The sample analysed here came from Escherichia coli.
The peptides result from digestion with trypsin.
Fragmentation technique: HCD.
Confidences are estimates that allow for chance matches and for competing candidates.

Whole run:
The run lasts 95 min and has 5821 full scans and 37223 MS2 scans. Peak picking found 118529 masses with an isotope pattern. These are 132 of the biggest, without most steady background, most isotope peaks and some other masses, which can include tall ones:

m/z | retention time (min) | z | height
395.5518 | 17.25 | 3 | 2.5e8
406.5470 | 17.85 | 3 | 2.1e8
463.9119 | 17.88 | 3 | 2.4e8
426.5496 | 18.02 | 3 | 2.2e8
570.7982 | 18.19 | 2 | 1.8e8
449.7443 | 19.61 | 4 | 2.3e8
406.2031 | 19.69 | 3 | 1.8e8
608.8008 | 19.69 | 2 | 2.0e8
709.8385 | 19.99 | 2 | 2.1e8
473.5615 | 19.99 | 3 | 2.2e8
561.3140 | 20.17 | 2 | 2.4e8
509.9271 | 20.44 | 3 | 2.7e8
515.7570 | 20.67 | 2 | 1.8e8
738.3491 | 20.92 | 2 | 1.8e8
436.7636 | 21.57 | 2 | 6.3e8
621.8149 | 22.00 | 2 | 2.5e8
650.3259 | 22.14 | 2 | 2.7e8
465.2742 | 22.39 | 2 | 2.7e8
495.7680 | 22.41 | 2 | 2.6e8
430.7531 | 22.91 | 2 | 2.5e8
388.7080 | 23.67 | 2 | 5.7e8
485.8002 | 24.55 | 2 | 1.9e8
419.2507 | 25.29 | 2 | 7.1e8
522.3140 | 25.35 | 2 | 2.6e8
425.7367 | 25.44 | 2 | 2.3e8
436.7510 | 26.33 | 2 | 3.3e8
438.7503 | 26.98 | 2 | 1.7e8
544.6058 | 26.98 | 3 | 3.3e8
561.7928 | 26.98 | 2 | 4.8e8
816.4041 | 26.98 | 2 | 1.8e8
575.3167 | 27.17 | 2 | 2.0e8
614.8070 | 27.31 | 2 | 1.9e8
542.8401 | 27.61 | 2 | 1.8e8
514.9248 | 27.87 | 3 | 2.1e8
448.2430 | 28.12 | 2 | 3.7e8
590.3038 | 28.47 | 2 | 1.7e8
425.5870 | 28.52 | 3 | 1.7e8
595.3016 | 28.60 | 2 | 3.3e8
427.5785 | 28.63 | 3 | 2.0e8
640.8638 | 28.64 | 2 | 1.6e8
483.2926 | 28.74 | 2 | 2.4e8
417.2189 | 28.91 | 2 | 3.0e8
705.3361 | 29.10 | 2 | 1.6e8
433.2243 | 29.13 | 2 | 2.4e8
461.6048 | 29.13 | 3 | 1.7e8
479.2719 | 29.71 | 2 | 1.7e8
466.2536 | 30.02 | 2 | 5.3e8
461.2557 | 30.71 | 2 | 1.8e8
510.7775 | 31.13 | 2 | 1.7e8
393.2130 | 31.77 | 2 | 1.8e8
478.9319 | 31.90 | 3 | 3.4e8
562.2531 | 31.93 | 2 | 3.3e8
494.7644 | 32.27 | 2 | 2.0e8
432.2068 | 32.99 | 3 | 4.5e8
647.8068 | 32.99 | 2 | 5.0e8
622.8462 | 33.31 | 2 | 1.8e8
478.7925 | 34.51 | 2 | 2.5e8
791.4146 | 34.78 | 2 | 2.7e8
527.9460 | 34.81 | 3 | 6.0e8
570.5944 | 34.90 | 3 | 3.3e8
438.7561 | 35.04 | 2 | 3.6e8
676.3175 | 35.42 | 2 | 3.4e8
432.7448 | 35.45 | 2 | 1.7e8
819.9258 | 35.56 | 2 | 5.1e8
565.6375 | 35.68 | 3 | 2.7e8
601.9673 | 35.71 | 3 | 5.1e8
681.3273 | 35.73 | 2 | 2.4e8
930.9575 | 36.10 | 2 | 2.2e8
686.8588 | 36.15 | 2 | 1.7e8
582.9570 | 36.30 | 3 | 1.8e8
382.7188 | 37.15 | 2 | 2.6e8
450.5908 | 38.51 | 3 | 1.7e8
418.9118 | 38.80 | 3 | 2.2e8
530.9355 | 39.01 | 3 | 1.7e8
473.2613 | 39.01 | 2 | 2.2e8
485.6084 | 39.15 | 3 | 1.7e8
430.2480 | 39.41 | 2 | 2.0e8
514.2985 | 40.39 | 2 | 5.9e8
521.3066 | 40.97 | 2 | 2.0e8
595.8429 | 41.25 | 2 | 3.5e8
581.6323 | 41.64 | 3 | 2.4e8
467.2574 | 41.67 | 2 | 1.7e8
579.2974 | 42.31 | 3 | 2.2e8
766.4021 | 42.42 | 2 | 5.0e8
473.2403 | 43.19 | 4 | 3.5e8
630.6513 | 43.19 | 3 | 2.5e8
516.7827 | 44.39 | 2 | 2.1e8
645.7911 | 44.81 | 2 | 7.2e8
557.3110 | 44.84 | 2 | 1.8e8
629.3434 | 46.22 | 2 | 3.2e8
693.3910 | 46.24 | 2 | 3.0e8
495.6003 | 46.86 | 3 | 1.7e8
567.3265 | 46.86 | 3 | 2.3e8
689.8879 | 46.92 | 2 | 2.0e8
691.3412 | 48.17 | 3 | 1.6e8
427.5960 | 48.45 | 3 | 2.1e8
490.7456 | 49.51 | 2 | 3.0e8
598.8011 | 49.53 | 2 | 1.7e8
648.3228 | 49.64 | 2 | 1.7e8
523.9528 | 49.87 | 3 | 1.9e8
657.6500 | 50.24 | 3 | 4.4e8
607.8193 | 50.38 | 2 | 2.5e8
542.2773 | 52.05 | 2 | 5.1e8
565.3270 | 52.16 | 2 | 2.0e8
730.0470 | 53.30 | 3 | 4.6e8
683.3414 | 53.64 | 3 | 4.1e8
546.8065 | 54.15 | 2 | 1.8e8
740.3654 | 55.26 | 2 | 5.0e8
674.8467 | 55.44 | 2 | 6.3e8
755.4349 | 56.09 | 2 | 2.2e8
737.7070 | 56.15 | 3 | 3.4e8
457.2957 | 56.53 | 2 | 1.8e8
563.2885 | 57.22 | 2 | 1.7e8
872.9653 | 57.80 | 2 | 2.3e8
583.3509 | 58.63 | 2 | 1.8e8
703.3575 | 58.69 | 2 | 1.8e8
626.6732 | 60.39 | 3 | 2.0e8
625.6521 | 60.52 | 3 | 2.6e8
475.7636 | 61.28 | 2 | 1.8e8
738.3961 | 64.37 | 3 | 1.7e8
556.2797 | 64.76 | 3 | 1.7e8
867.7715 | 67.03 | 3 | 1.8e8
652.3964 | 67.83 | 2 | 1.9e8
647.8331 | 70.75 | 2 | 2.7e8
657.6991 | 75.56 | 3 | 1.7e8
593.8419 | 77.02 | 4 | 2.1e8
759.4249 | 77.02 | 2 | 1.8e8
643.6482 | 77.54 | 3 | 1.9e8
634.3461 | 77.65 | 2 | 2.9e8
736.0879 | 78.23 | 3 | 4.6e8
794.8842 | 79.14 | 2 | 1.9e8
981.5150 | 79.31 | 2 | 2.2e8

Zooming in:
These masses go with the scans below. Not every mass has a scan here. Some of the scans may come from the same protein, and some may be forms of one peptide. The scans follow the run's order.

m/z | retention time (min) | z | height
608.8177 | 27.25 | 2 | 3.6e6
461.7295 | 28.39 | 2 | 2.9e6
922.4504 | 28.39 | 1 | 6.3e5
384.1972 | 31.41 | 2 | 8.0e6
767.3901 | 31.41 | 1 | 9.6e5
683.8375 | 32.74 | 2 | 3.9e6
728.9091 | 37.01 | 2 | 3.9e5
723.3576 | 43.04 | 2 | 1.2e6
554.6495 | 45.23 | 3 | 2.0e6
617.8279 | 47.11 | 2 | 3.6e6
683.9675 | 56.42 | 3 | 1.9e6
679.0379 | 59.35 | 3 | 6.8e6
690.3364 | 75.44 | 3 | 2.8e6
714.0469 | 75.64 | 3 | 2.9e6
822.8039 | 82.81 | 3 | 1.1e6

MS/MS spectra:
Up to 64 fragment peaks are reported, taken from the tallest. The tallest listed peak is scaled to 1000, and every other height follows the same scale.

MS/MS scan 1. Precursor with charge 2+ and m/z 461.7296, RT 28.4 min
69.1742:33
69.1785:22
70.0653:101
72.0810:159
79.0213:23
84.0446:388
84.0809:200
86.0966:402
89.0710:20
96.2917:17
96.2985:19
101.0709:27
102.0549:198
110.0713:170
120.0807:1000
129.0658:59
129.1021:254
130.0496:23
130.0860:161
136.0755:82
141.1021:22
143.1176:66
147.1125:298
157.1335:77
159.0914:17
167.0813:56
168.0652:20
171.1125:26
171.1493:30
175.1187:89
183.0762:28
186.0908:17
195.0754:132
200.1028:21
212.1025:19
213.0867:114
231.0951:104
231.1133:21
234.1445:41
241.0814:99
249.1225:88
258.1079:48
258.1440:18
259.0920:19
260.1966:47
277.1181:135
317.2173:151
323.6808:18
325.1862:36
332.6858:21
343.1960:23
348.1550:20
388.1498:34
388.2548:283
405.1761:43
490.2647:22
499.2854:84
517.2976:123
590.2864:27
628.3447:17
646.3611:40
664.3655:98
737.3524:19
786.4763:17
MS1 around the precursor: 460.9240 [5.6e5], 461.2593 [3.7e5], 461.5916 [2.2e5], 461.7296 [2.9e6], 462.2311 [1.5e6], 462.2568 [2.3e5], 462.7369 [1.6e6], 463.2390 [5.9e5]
Peptide: EEFEAGIK, 99%
From: NADH-quinone oxidoreductase subunit F (nuoF, P31979)
Annotation: y1 = 147.1125, y2 = 260.1966, y3 = 317.2173, y4 = 388.2548, y5 = 517.2976, y6 = 664.3655, y6++ = 332.6858, b2 = 259.0920, y1-H2O = 129.1021, y1-NH3 = 130.0860, y5-H2O = 499.2854, y6-H2O = 646.3611, y6-H2O++ = 323.6808, b2-H2O = 241.0814, b3-H2O = 388.1498, a1 = 102.0549, a2 = 231.0951, internal-AG-CO = 101.0709, internal-AG = 129.0658, internal-GI-CO = 143.1176, internal-GI = 171.1125, internal-EF-CO = 249.1225, internal-EAG = 258.1079, internal-EF = 277.1181, internal-FEA = 348.1550, internal-FEAG = 405.1761, immonium E-H2O = 84.0446, immonium K-NH3 = 84.0809, immonium L/I = 86.0966, immonium F = 120.0807

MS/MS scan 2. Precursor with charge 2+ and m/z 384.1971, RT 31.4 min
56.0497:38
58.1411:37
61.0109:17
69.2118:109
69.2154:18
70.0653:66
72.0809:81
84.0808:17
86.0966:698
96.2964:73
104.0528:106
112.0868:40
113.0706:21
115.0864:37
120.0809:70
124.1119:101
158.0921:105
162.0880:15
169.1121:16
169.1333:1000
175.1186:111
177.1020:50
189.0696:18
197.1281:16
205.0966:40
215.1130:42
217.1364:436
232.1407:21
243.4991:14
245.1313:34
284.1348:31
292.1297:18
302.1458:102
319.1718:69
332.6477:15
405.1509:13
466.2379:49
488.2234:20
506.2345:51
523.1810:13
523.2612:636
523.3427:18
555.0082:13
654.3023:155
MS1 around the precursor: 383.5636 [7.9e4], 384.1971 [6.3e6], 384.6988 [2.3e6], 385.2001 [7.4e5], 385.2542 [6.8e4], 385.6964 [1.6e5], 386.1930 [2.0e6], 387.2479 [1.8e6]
Peptide: LMGFSGR, 99%
From: NADH-quinone oxidoreductase subunit F (nuoF, P31979)
Annotation: y1 = 175.1186, y2 = 232.1407, y3 = 319.1718, y4 = 466.2379, y5 = 523.2612, y6 = 654.3023, b2 = 245.1313, y1-NH3 = 158.0921, y2-NH3 = 215.1130, y3-NH3 = 302.1458, y5-NH3 = 506.2345, a2 = 217.1364, internal-GF-CO = 177.1020, internal-MG = 189.0696, internal-GF = 205.0966, internal-GFS = 292.1297, immonium L/I = 86.0966, immonium M = 104.0528, immonium R-NH3 = 112.0868, immonium F = 120.0809

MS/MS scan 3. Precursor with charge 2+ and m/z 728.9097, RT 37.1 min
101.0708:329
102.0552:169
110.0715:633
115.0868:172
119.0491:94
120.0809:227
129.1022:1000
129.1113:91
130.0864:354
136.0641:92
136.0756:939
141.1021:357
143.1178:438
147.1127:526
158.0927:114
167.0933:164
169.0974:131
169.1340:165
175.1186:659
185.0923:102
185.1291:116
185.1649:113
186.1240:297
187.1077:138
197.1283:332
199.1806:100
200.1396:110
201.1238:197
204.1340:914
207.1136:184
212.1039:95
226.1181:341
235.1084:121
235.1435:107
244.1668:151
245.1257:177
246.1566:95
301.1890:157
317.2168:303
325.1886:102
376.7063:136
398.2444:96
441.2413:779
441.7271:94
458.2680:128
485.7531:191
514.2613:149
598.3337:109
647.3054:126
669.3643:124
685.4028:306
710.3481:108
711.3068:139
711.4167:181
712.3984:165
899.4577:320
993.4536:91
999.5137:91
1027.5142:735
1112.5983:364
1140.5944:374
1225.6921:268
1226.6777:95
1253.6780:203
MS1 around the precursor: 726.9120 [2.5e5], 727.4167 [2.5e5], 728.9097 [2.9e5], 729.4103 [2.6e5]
Peptide: (+57.02)-RAIAEATEAGLLGK, 35%
From: NADH-quinone oxidoreductase subunit F (nuoF, P31979), if the peptide is right
Annotation: y1 = 147.1127, y2 = 204.1340, y3 = 317.2168, b3 = 398.2444, b5 = 598.3337, b6 = 669.3643, b8 = 899.4577, b9++ = 485.7531, b10 = 1027.5142, b10++ = 514.2613, b11 = 1140.5944, b12 = 1253.6780, y1-H2O = 129.1022, y1-NH3 = 130.0864, y2-H2O = 186.1240, y2-NH3 = 187.1077, y13-H2O = 1225.6921, y13-NH3 = 1226.6777, b7-H2O++ = 376.7063, b8-NH3++ = 441.7271, a10 = 999.5137, a11 = 1112.5983, immonium E = 102.0552

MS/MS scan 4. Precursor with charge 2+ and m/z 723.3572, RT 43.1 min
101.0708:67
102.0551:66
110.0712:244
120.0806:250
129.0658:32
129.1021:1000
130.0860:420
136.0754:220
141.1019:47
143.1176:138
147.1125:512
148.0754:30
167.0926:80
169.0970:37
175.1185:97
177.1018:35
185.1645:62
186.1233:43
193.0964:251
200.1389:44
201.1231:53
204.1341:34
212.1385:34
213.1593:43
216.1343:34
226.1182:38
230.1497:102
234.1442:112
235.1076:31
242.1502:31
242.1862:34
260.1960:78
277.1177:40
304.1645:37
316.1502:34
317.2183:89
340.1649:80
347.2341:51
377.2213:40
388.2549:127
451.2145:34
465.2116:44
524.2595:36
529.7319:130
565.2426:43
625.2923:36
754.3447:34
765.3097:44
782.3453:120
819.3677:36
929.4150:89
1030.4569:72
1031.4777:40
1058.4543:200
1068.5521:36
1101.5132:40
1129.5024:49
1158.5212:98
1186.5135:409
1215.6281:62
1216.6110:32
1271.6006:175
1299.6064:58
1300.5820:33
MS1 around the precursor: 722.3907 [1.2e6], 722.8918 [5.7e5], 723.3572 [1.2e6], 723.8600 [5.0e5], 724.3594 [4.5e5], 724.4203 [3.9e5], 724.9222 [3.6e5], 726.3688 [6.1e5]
Relative to scan 1, the neutral mass is about 523.26 Da heavier. The peaks in common include that scan's y1, y2, y3 and y4. Shifted by that mass: that scan's b2 to 782.3453 (b5 here).
Peptide: (+57.02)-YFREEFEAGIK, 65%
From: NADH-quinone oxidoreductase subunit F (nuoF, P31979), if the peptide is right
Annotation: y1 = 147.1125, y2 = 260.1960, y3 = 317.2183, y4 = 388.2549, b3 = 524.2595, b5 = 782.3453, b6 = 929.4150, b6++ = 465.2116, b7 = 1058.4543, b7++ = 529.7319, b8 = 1129.5024, b9 = 1186.5135, b10 = 1299.6064, y1-H2O = 129.1021, y1-NH3 = 130.0860, y2-H2O = 242.1862, a1 = 193.0964, a2 = 340.1649, a7 = 1030.4569, a9 = 1158.5212, a10 = 1271.6006, internal-AG-CO = 101.0708, internal-AG = 129.0658, internal-AGI = 242.1502, internal-EF = 277.1177, immonium E = 102.0551, immonium F = 120.0806, immonium Y = 136.0754

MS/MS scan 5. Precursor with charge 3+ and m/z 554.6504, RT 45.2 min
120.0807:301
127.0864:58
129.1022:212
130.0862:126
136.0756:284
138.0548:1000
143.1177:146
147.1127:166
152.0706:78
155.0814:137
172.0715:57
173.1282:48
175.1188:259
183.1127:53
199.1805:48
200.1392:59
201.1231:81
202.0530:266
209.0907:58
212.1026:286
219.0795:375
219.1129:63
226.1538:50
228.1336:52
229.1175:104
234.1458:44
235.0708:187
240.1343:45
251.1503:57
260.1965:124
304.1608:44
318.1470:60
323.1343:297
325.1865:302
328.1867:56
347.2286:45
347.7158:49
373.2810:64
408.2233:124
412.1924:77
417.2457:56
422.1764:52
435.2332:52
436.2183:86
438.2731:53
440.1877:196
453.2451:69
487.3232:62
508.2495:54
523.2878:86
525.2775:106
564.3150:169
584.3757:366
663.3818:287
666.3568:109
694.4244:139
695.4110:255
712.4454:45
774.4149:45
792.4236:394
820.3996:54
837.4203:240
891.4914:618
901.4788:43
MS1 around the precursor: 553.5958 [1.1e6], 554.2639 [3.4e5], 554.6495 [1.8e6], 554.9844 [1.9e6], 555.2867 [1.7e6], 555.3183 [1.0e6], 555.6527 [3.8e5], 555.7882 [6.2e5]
Peptide: SNTHLINGIQPNLLK, 99%
From: NADH-quinone oxidoreductase subunit F (nuoF, P31979)
Annotation: y1 = 147.1127, y2 = 260.1965, y3 = 373.2810, y4 = 487.3232, y5 = 584.3757, b4 = 440.1877, b6 = 666.3568, b8 = 837.4203, y1-H2O = 129.1022, y1-NH3 = 130.0862, y6-NH3 = 695.4110, b4-H2O = 422.1764, b8-NH3 = 820.3996, a4 = 412.1924

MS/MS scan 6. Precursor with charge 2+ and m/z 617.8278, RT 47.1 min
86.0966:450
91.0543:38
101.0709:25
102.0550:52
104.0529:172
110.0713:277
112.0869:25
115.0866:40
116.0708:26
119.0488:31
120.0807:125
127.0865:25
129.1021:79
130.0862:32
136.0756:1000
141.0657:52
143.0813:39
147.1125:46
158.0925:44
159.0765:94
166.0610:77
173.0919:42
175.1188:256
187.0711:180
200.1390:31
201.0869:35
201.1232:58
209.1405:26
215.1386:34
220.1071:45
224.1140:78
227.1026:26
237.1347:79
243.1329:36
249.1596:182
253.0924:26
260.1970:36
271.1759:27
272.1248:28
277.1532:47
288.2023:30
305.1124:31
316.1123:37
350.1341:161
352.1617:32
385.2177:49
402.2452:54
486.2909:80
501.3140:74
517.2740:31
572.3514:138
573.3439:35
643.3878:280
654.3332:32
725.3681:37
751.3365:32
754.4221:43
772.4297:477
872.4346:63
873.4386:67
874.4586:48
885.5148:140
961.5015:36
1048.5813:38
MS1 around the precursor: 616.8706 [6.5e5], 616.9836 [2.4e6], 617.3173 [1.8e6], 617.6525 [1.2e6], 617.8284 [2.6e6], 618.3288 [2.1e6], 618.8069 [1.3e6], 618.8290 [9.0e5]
Peptide: GEYIEAAVNLR, 99%
From: NADH-quinone oxidoreductase subunit F (nuoF, P31979)
Annotation: y1 = 175.1188, y2 = 288.2023, y3 = 402.2452, y4 = 501.3140, y5 = 572.3514, y6 = 643.3878, y7 = 772.4297, y8 = 885.5148, y9 = 1048.5813, b2 = 187.0711, b3 = 350.1341, y1-NH3 = 158.0925, y2-NH3 = 271.1759, y3-NH3 = 385.2177, y7-H2O = 754.4221, a2 = 159.0765, internal-AA-CO = 115.0866, internal-AA = 143.0813, internal-EA-CO = 173.0919, internal-EA = 201.0869, internal-IE-CO = 215.1386, internal-IE = 243.1329, internal-YI-CO = 249.1596, internal-EAA = 272.1248, internal-YI = 277.1532, immonium L/I = 86.0966, immonium E = 102.0550, immonium R-NH3 = 112.0869, immonium Y = 136.0756

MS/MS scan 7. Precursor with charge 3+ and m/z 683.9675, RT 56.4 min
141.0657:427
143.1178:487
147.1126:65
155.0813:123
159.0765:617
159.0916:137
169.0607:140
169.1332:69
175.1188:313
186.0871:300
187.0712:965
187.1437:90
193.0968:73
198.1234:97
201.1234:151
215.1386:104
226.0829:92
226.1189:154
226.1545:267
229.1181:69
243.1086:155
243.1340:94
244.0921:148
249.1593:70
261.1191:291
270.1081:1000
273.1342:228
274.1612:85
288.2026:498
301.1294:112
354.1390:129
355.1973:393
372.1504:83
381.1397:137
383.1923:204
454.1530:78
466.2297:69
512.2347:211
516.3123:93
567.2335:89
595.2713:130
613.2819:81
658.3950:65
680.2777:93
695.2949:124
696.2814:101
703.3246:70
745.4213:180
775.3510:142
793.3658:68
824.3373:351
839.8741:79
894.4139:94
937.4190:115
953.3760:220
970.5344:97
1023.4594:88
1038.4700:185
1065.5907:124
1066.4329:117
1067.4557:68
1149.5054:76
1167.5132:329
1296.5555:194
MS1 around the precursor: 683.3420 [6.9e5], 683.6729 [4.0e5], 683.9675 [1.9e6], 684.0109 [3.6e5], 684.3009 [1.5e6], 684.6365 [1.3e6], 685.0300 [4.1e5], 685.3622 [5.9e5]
Peptide: GEGQPGDIETLEQLC(+305.07)R, 85%
From: NADH-quinone oxidoreductase subunit F (nuoF, P31979)
Annotation: y1 = 175.1188, y3 = 696.2814, y4 = 824.3373, y5 = 953.3760, y7 = 1167.5132, y8 = 1296.5555, y12++ = 839.8741, b2 = 187.0712, b3 = 244.0921, b4 = 372.1504, y7-H2O = 1149.5054, b2-H2O = 169.0607, b3-H2O = 226.0829, b4-H2O = 354.1390, a2 = 159.0765, internal-PGD = 270.1081, internal-PGDI = 383.1923, internal-PGDIE = 512.2347, internal-PGDIET = 613.2819

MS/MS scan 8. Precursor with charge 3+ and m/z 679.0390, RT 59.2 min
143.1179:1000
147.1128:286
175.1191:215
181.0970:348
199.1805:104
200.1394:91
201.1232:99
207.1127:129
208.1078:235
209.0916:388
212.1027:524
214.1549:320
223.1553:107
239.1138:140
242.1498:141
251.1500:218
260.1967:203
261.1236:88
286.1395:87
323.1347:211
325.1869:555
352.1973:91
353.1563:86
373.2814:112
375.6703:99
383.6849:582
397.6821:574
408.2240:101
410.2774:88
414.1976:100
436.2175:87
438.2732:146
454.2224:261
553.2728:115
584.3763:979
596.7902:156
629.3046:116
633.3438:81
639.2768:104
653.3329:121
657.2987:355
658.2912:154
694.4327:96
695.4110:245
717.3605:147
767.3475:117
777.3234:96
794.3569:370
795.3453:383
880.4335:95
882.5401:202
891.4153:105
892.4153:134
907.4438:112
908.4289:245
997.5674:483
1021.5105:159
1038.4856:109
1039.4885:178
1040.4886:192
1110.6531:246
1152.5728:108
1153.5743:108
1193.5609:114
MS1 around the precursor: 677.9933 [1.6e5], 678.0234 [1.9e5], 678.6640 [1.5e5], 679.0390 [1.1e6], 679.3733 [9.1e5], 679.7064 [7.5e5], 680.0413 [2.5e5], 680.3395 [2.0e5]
Compared with scan 5, the neutral mass is about 373.17 Da heavier. The peaks in common include scan 5's y1, y2, y3 and y5.
Peptide: QPFSNTHLIN(+0.98)GIQPNLLK, 90%
From: NADH-quinone oxidoreductase subunit F (nuoF, P31979)
Annotation: y1 = 147.1128, y2 = 260.1967, y3 = 373.2814, y5 = 584.3763, y8 = 882.5401, y9 = 997.5674, y10 = 1110.6531, y6-NH3 = 695.4110, b2-H2O = 208.1078, b2-NH3 = 209.0916, b6-H2O = 657.2987, b7-H2O = 794.3569, b7-NH3 = 795.3453, b7-H2O++ = 397.6821, b8-H2O = 907.4438, b8-NH3 = 908.4289, b8-H2O++ = 454.2224, b9-NH3 = 1021.5105, b11-NH3 = 1193.5609, b11-H2O++ = 596.7902, b12-H2O++ = 653.3329, b13-H2O++ = 717.3605, internal-PN = 212.1027, internal-IQ-CO = 214.1549, internal-HL-CO = 223.1553, internal-TH = 239.1138, internal-IQ = 242.1498, internal-HL = 251.1500, internal-IN(+0.98)G = 286.1395, internal-PNL = 325.1869, internal-THL = 352.1973, internal-NTH = 353.1563, internal-N(+0.98)GIQ = 414.1976, internal-PNLL = 438.2732

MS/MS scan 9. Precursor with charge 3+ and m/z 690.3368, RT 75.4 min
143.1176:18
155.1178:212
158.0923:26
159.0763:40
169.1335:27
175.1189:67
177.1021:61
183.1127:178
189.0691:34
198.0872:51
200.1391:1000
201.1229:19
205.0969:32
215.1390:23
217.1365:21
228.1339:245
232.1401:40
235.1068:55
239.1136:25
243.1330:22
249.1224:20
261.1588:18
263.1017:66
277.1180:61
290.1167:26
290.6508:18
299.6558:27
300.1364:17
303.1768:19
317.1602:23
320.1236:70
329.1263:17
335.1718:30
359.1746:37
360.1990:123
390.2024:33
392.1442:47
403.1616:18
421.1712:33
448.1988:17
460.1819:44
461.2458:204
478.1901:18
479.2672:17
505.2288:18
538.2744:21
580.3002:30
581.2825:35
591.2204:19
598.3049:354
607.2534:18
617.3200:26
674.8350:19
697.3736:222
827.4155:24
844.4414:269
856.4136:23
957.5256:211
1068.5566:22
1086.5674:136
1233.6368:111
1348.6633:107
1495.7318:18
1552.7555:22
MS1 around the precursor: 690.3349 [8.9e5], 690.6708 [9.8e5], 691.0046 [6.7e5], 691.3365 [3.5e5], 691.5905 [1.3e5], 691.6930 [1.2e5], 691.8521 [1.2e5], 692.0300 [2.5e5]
Peptide: NIMGTGFDFELFVHTGAGR, 99%
From: NADH-quinone oxidoreductase subunit F (nuoF, P31979)
Annotation: y1 = 175.1189, y2 = 232.1401, y3 = 303.1768, y4 = 360.1990, y5 = 461.2458, y6 = 598.3049, y6++ = 299.6558, y7 = 697.3736, y8 = 844.4414, y9 = 957.5256, y9++ = 479.2672, y10 = 1086.5674, y11 = 1233.6368, y11++ = 617.3200, y12 = 1348.6633, y12++ = 674.8350, y13 = 1495.7318, y14 = 1552.7555, b2 = 228.1339, b3 = 359.1746, y1-NH3 = 158.0923, y6-H2O = 580.3002, y6-NH3 = 581.2825, y6-H2O++ = 290.6508, y10-H2O = 1068.5566, a2 = 200.1391, internal-GT = 159.0763, internal-GF-CO = 177.1021, internal-MG = 189.0691, internal-GF = 205.0969, internal-EL-CO = 215.1390, internal-FD-CO = 235.1068, internal-HT = 239.1136, internal-EL = 243.1330, internal-FE-CO = 249.1224, internal-LF = 261.1588, internal-FD = 263.1017, internal-FE = 277.1180, internal-MGT = 290.1167, internal-GFD = 320.1236, internal-FEL = 390.2024, internal-DFE = 392.1442, internal-TGFD = 421.1712, internal-DFEL = 505.2288

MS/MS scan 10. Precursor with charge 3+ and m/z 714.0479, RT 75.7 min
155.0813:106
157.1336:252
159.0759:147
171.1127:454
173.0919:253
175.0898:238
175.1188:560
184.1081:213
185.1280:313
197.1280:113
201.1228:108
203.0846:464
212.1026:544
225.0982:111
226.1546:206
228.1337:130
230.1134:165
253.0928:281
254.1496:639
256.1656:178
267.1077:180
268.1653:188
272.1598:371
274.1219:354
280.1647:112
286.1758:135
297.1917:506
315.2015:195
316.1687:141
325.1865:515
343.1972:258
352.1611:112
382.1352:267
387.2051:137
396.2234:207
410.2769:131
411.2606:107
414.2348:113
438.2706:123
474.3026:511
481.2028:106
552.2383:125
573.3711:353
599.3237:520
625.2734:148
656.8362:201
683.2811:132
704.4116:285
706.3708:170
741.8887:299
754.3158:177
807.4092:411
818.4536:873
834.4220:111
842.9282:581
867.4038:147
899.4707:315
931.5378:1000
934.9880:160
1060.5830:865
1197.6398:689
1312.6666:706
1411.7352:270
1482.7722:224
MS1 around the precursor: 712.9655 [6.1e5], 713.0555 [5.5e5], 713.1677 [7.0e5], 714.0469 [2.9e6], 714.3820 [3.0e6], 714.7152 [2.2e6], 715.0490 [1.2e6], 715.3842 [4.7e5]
Peptide: LGTALAMAVDHEINMVSLVR, 99%
From: NADH-quinone oxidoreductase subunit F (nuoF, P31979)
Annotation: y1 = 175.1188, y4 = 474.3026, y5 = 573.3711, y6 = 704.4116, y7 = 818.4536, y8 = 931.5378, y9 = 1060.5830, y10 = 1197.6398, y10++ = 599.3237, y11 = 1312.6666, y11++ = 656.8362, y12 = 1411.7352, y12++ = 706.3708, y13 = 1482.7722, y13++ = 741.8887, y14++ = 807.4092, y15++ = 842.9282, y16++ = 899.4707, y17++ = 934.9880, b2 = 171.1127, b3 = 272.1598, b4 = 343.1972, y15-NH3++ = 834.4220, b3-H2O = 254.1496, b4-H2O = 325.1865, b5-H2O = 438.2706, a4 = 315.2015, internal-TA-H2O = 155.0813, internal-AL-CO = 157.1336, internal-GT = 159.0759, internal-TA = 173.0919, internal-AM-CO = 175.0898, internal-AL = 185.1280, internal-SL = 201.1228, internal-AM = 203.0846, internal-GTA-H2O = 212.1026, internal-DH-CO = 225.0982, internal-IN = 228.1337, internal-GTA = 230.1134, internal-DH = 253.0928, internal-ALA = 256.1656, internal-HE = 267.1077, internal-TAL-H2O = 268.1653, internal-AMA = 274.1219, internal-TAL = 286.1758, internal-LAM = 316.1687, internal-VDH = 352.1611, internal-DHE = 382.1352, internal-ALAM = 387.2051, internal-VDHE = 481.2028

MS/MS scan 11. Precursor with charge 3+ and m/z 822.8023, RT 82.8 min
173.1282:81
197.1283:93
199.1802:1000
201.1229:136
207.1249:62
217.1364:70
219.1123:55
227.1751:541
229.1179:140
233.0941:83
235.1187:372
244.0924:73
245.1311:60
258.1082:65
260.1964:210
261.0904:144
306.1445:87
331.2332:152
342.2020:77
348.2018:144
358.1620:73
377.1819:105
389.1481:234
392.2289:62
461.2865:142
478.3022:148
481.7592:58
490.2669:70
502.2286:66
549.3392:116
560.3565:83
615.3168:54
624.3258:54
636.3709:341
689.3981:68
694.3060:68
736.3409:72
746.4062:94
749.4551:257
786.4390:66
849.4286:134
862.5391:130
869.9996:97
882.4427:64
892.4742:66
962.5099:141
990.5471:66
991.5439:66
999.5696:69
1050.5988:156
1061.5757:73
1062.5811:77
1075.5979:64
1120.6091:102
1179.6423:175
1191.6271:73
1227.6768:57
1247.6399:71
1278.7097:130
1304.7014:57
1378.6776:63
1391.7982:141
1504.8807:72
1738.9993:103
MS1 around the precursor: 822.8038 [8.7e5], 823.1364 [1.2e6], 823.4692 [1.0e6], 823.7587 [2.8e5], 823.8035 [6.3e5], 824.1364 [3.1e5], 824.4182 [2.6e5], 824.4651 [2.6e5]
Peptide: LLMEQLPHLLVEGMLISAFALK, 99%
From: NADH-quinone oxidoreductase subunit F (nuoF, P31979)
Annotation: y2 = 260.1964, y3 = 331.2332, y4 = 478.3022, y5 = 549.3392, y6 = 636.3709, y7 = 749.4551, y8 = 862.5391, y10 = 1050.5988, y11 = 1179.6423, y12 = 1278.7097, y13 = 1391.7982, y14 = 1504.8807, y16 = 1738.9993, y16++ = 869.9996, y20++ = 1120.6091, b2 = 227.1751, b5 = 615.3168, b8 = 962.5099, b8++ = 481.7592, b9 = 1075.5979, a2 = 199.1802, internal-IS-CO = 173.1282, internal-IS = 201.1229, internal-PH-CO = 207.1249, internal-LM-CO = 217.1364, internal-AF = 219.1123, internal-VE = 229.1179, internal-ME-CO = 233.0941, internal-PH = 235.1187, internal-LM = 245.1311, internal-EQ = 258.1082, internal-ME = 261.0904, internal-SAF = 306.1445, internal-LVE = 342.2020, internal-LPH = 348.2018, internal-SAFA = 377.1819, internal-MEQ = 389.1481, internal-LPHL = 461.2865, internal-PHLLV = 560.3565, internal-PHLLVE = 689.3981

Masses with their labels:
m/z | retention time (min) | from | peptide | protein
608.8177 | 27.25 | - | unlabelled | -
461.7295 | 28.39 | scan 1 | EEFEAGIK | nuoF
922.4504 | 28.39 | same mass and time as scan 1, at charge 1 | EEFEAGIK | nuoF
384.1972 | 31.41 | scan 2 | LMGFSGR | nuoF
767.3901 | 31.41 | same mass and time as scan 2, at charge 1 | LMGFSGR | nuoF
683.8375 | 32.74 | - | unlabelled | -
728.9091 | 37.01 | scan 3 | (+57.02)-RAIAEATEAGLLGK (only a guess) | nuoF, if the peptide is right
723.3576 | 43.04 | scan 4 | (+57.02)-YFREEFEAGIK (uncertain) | nuoF, if the peptide is right
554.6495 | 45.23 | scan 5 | SNTHLINGIQPNLLK | nuoF
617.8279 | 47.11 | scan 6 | GEYIEAAVNLR | nuoF
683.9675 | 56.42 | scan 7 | GEGQPGDIETLEQLC(+305.07)R | nuoF
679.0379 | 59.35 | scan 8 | QPFSNTHLIN(+0.98)GIQPNLLK | nuoF
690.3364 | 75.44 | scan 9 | NIMGTGFDFELFVHTGAGR | nuoF
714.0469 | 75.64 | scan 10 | LGTALAMAVDHEINMVSLVR | nuoF
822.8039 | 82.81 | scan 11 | LLMEQLPHLLVEGMLISAFALK | nuoF

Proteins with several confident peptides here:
- Scans 1, 2, 5, 6, 7, 8, 9, 10 and 11: 9 peptides of NADH-quinone oxidoreductase subunit F (nuoF, P31979). These scans cover residues 103-124, 134-144, 159-177, 249-255, 321-340, 374-389 and 417-442 of its 445 residues. Scans 3 and 4 may belong here too.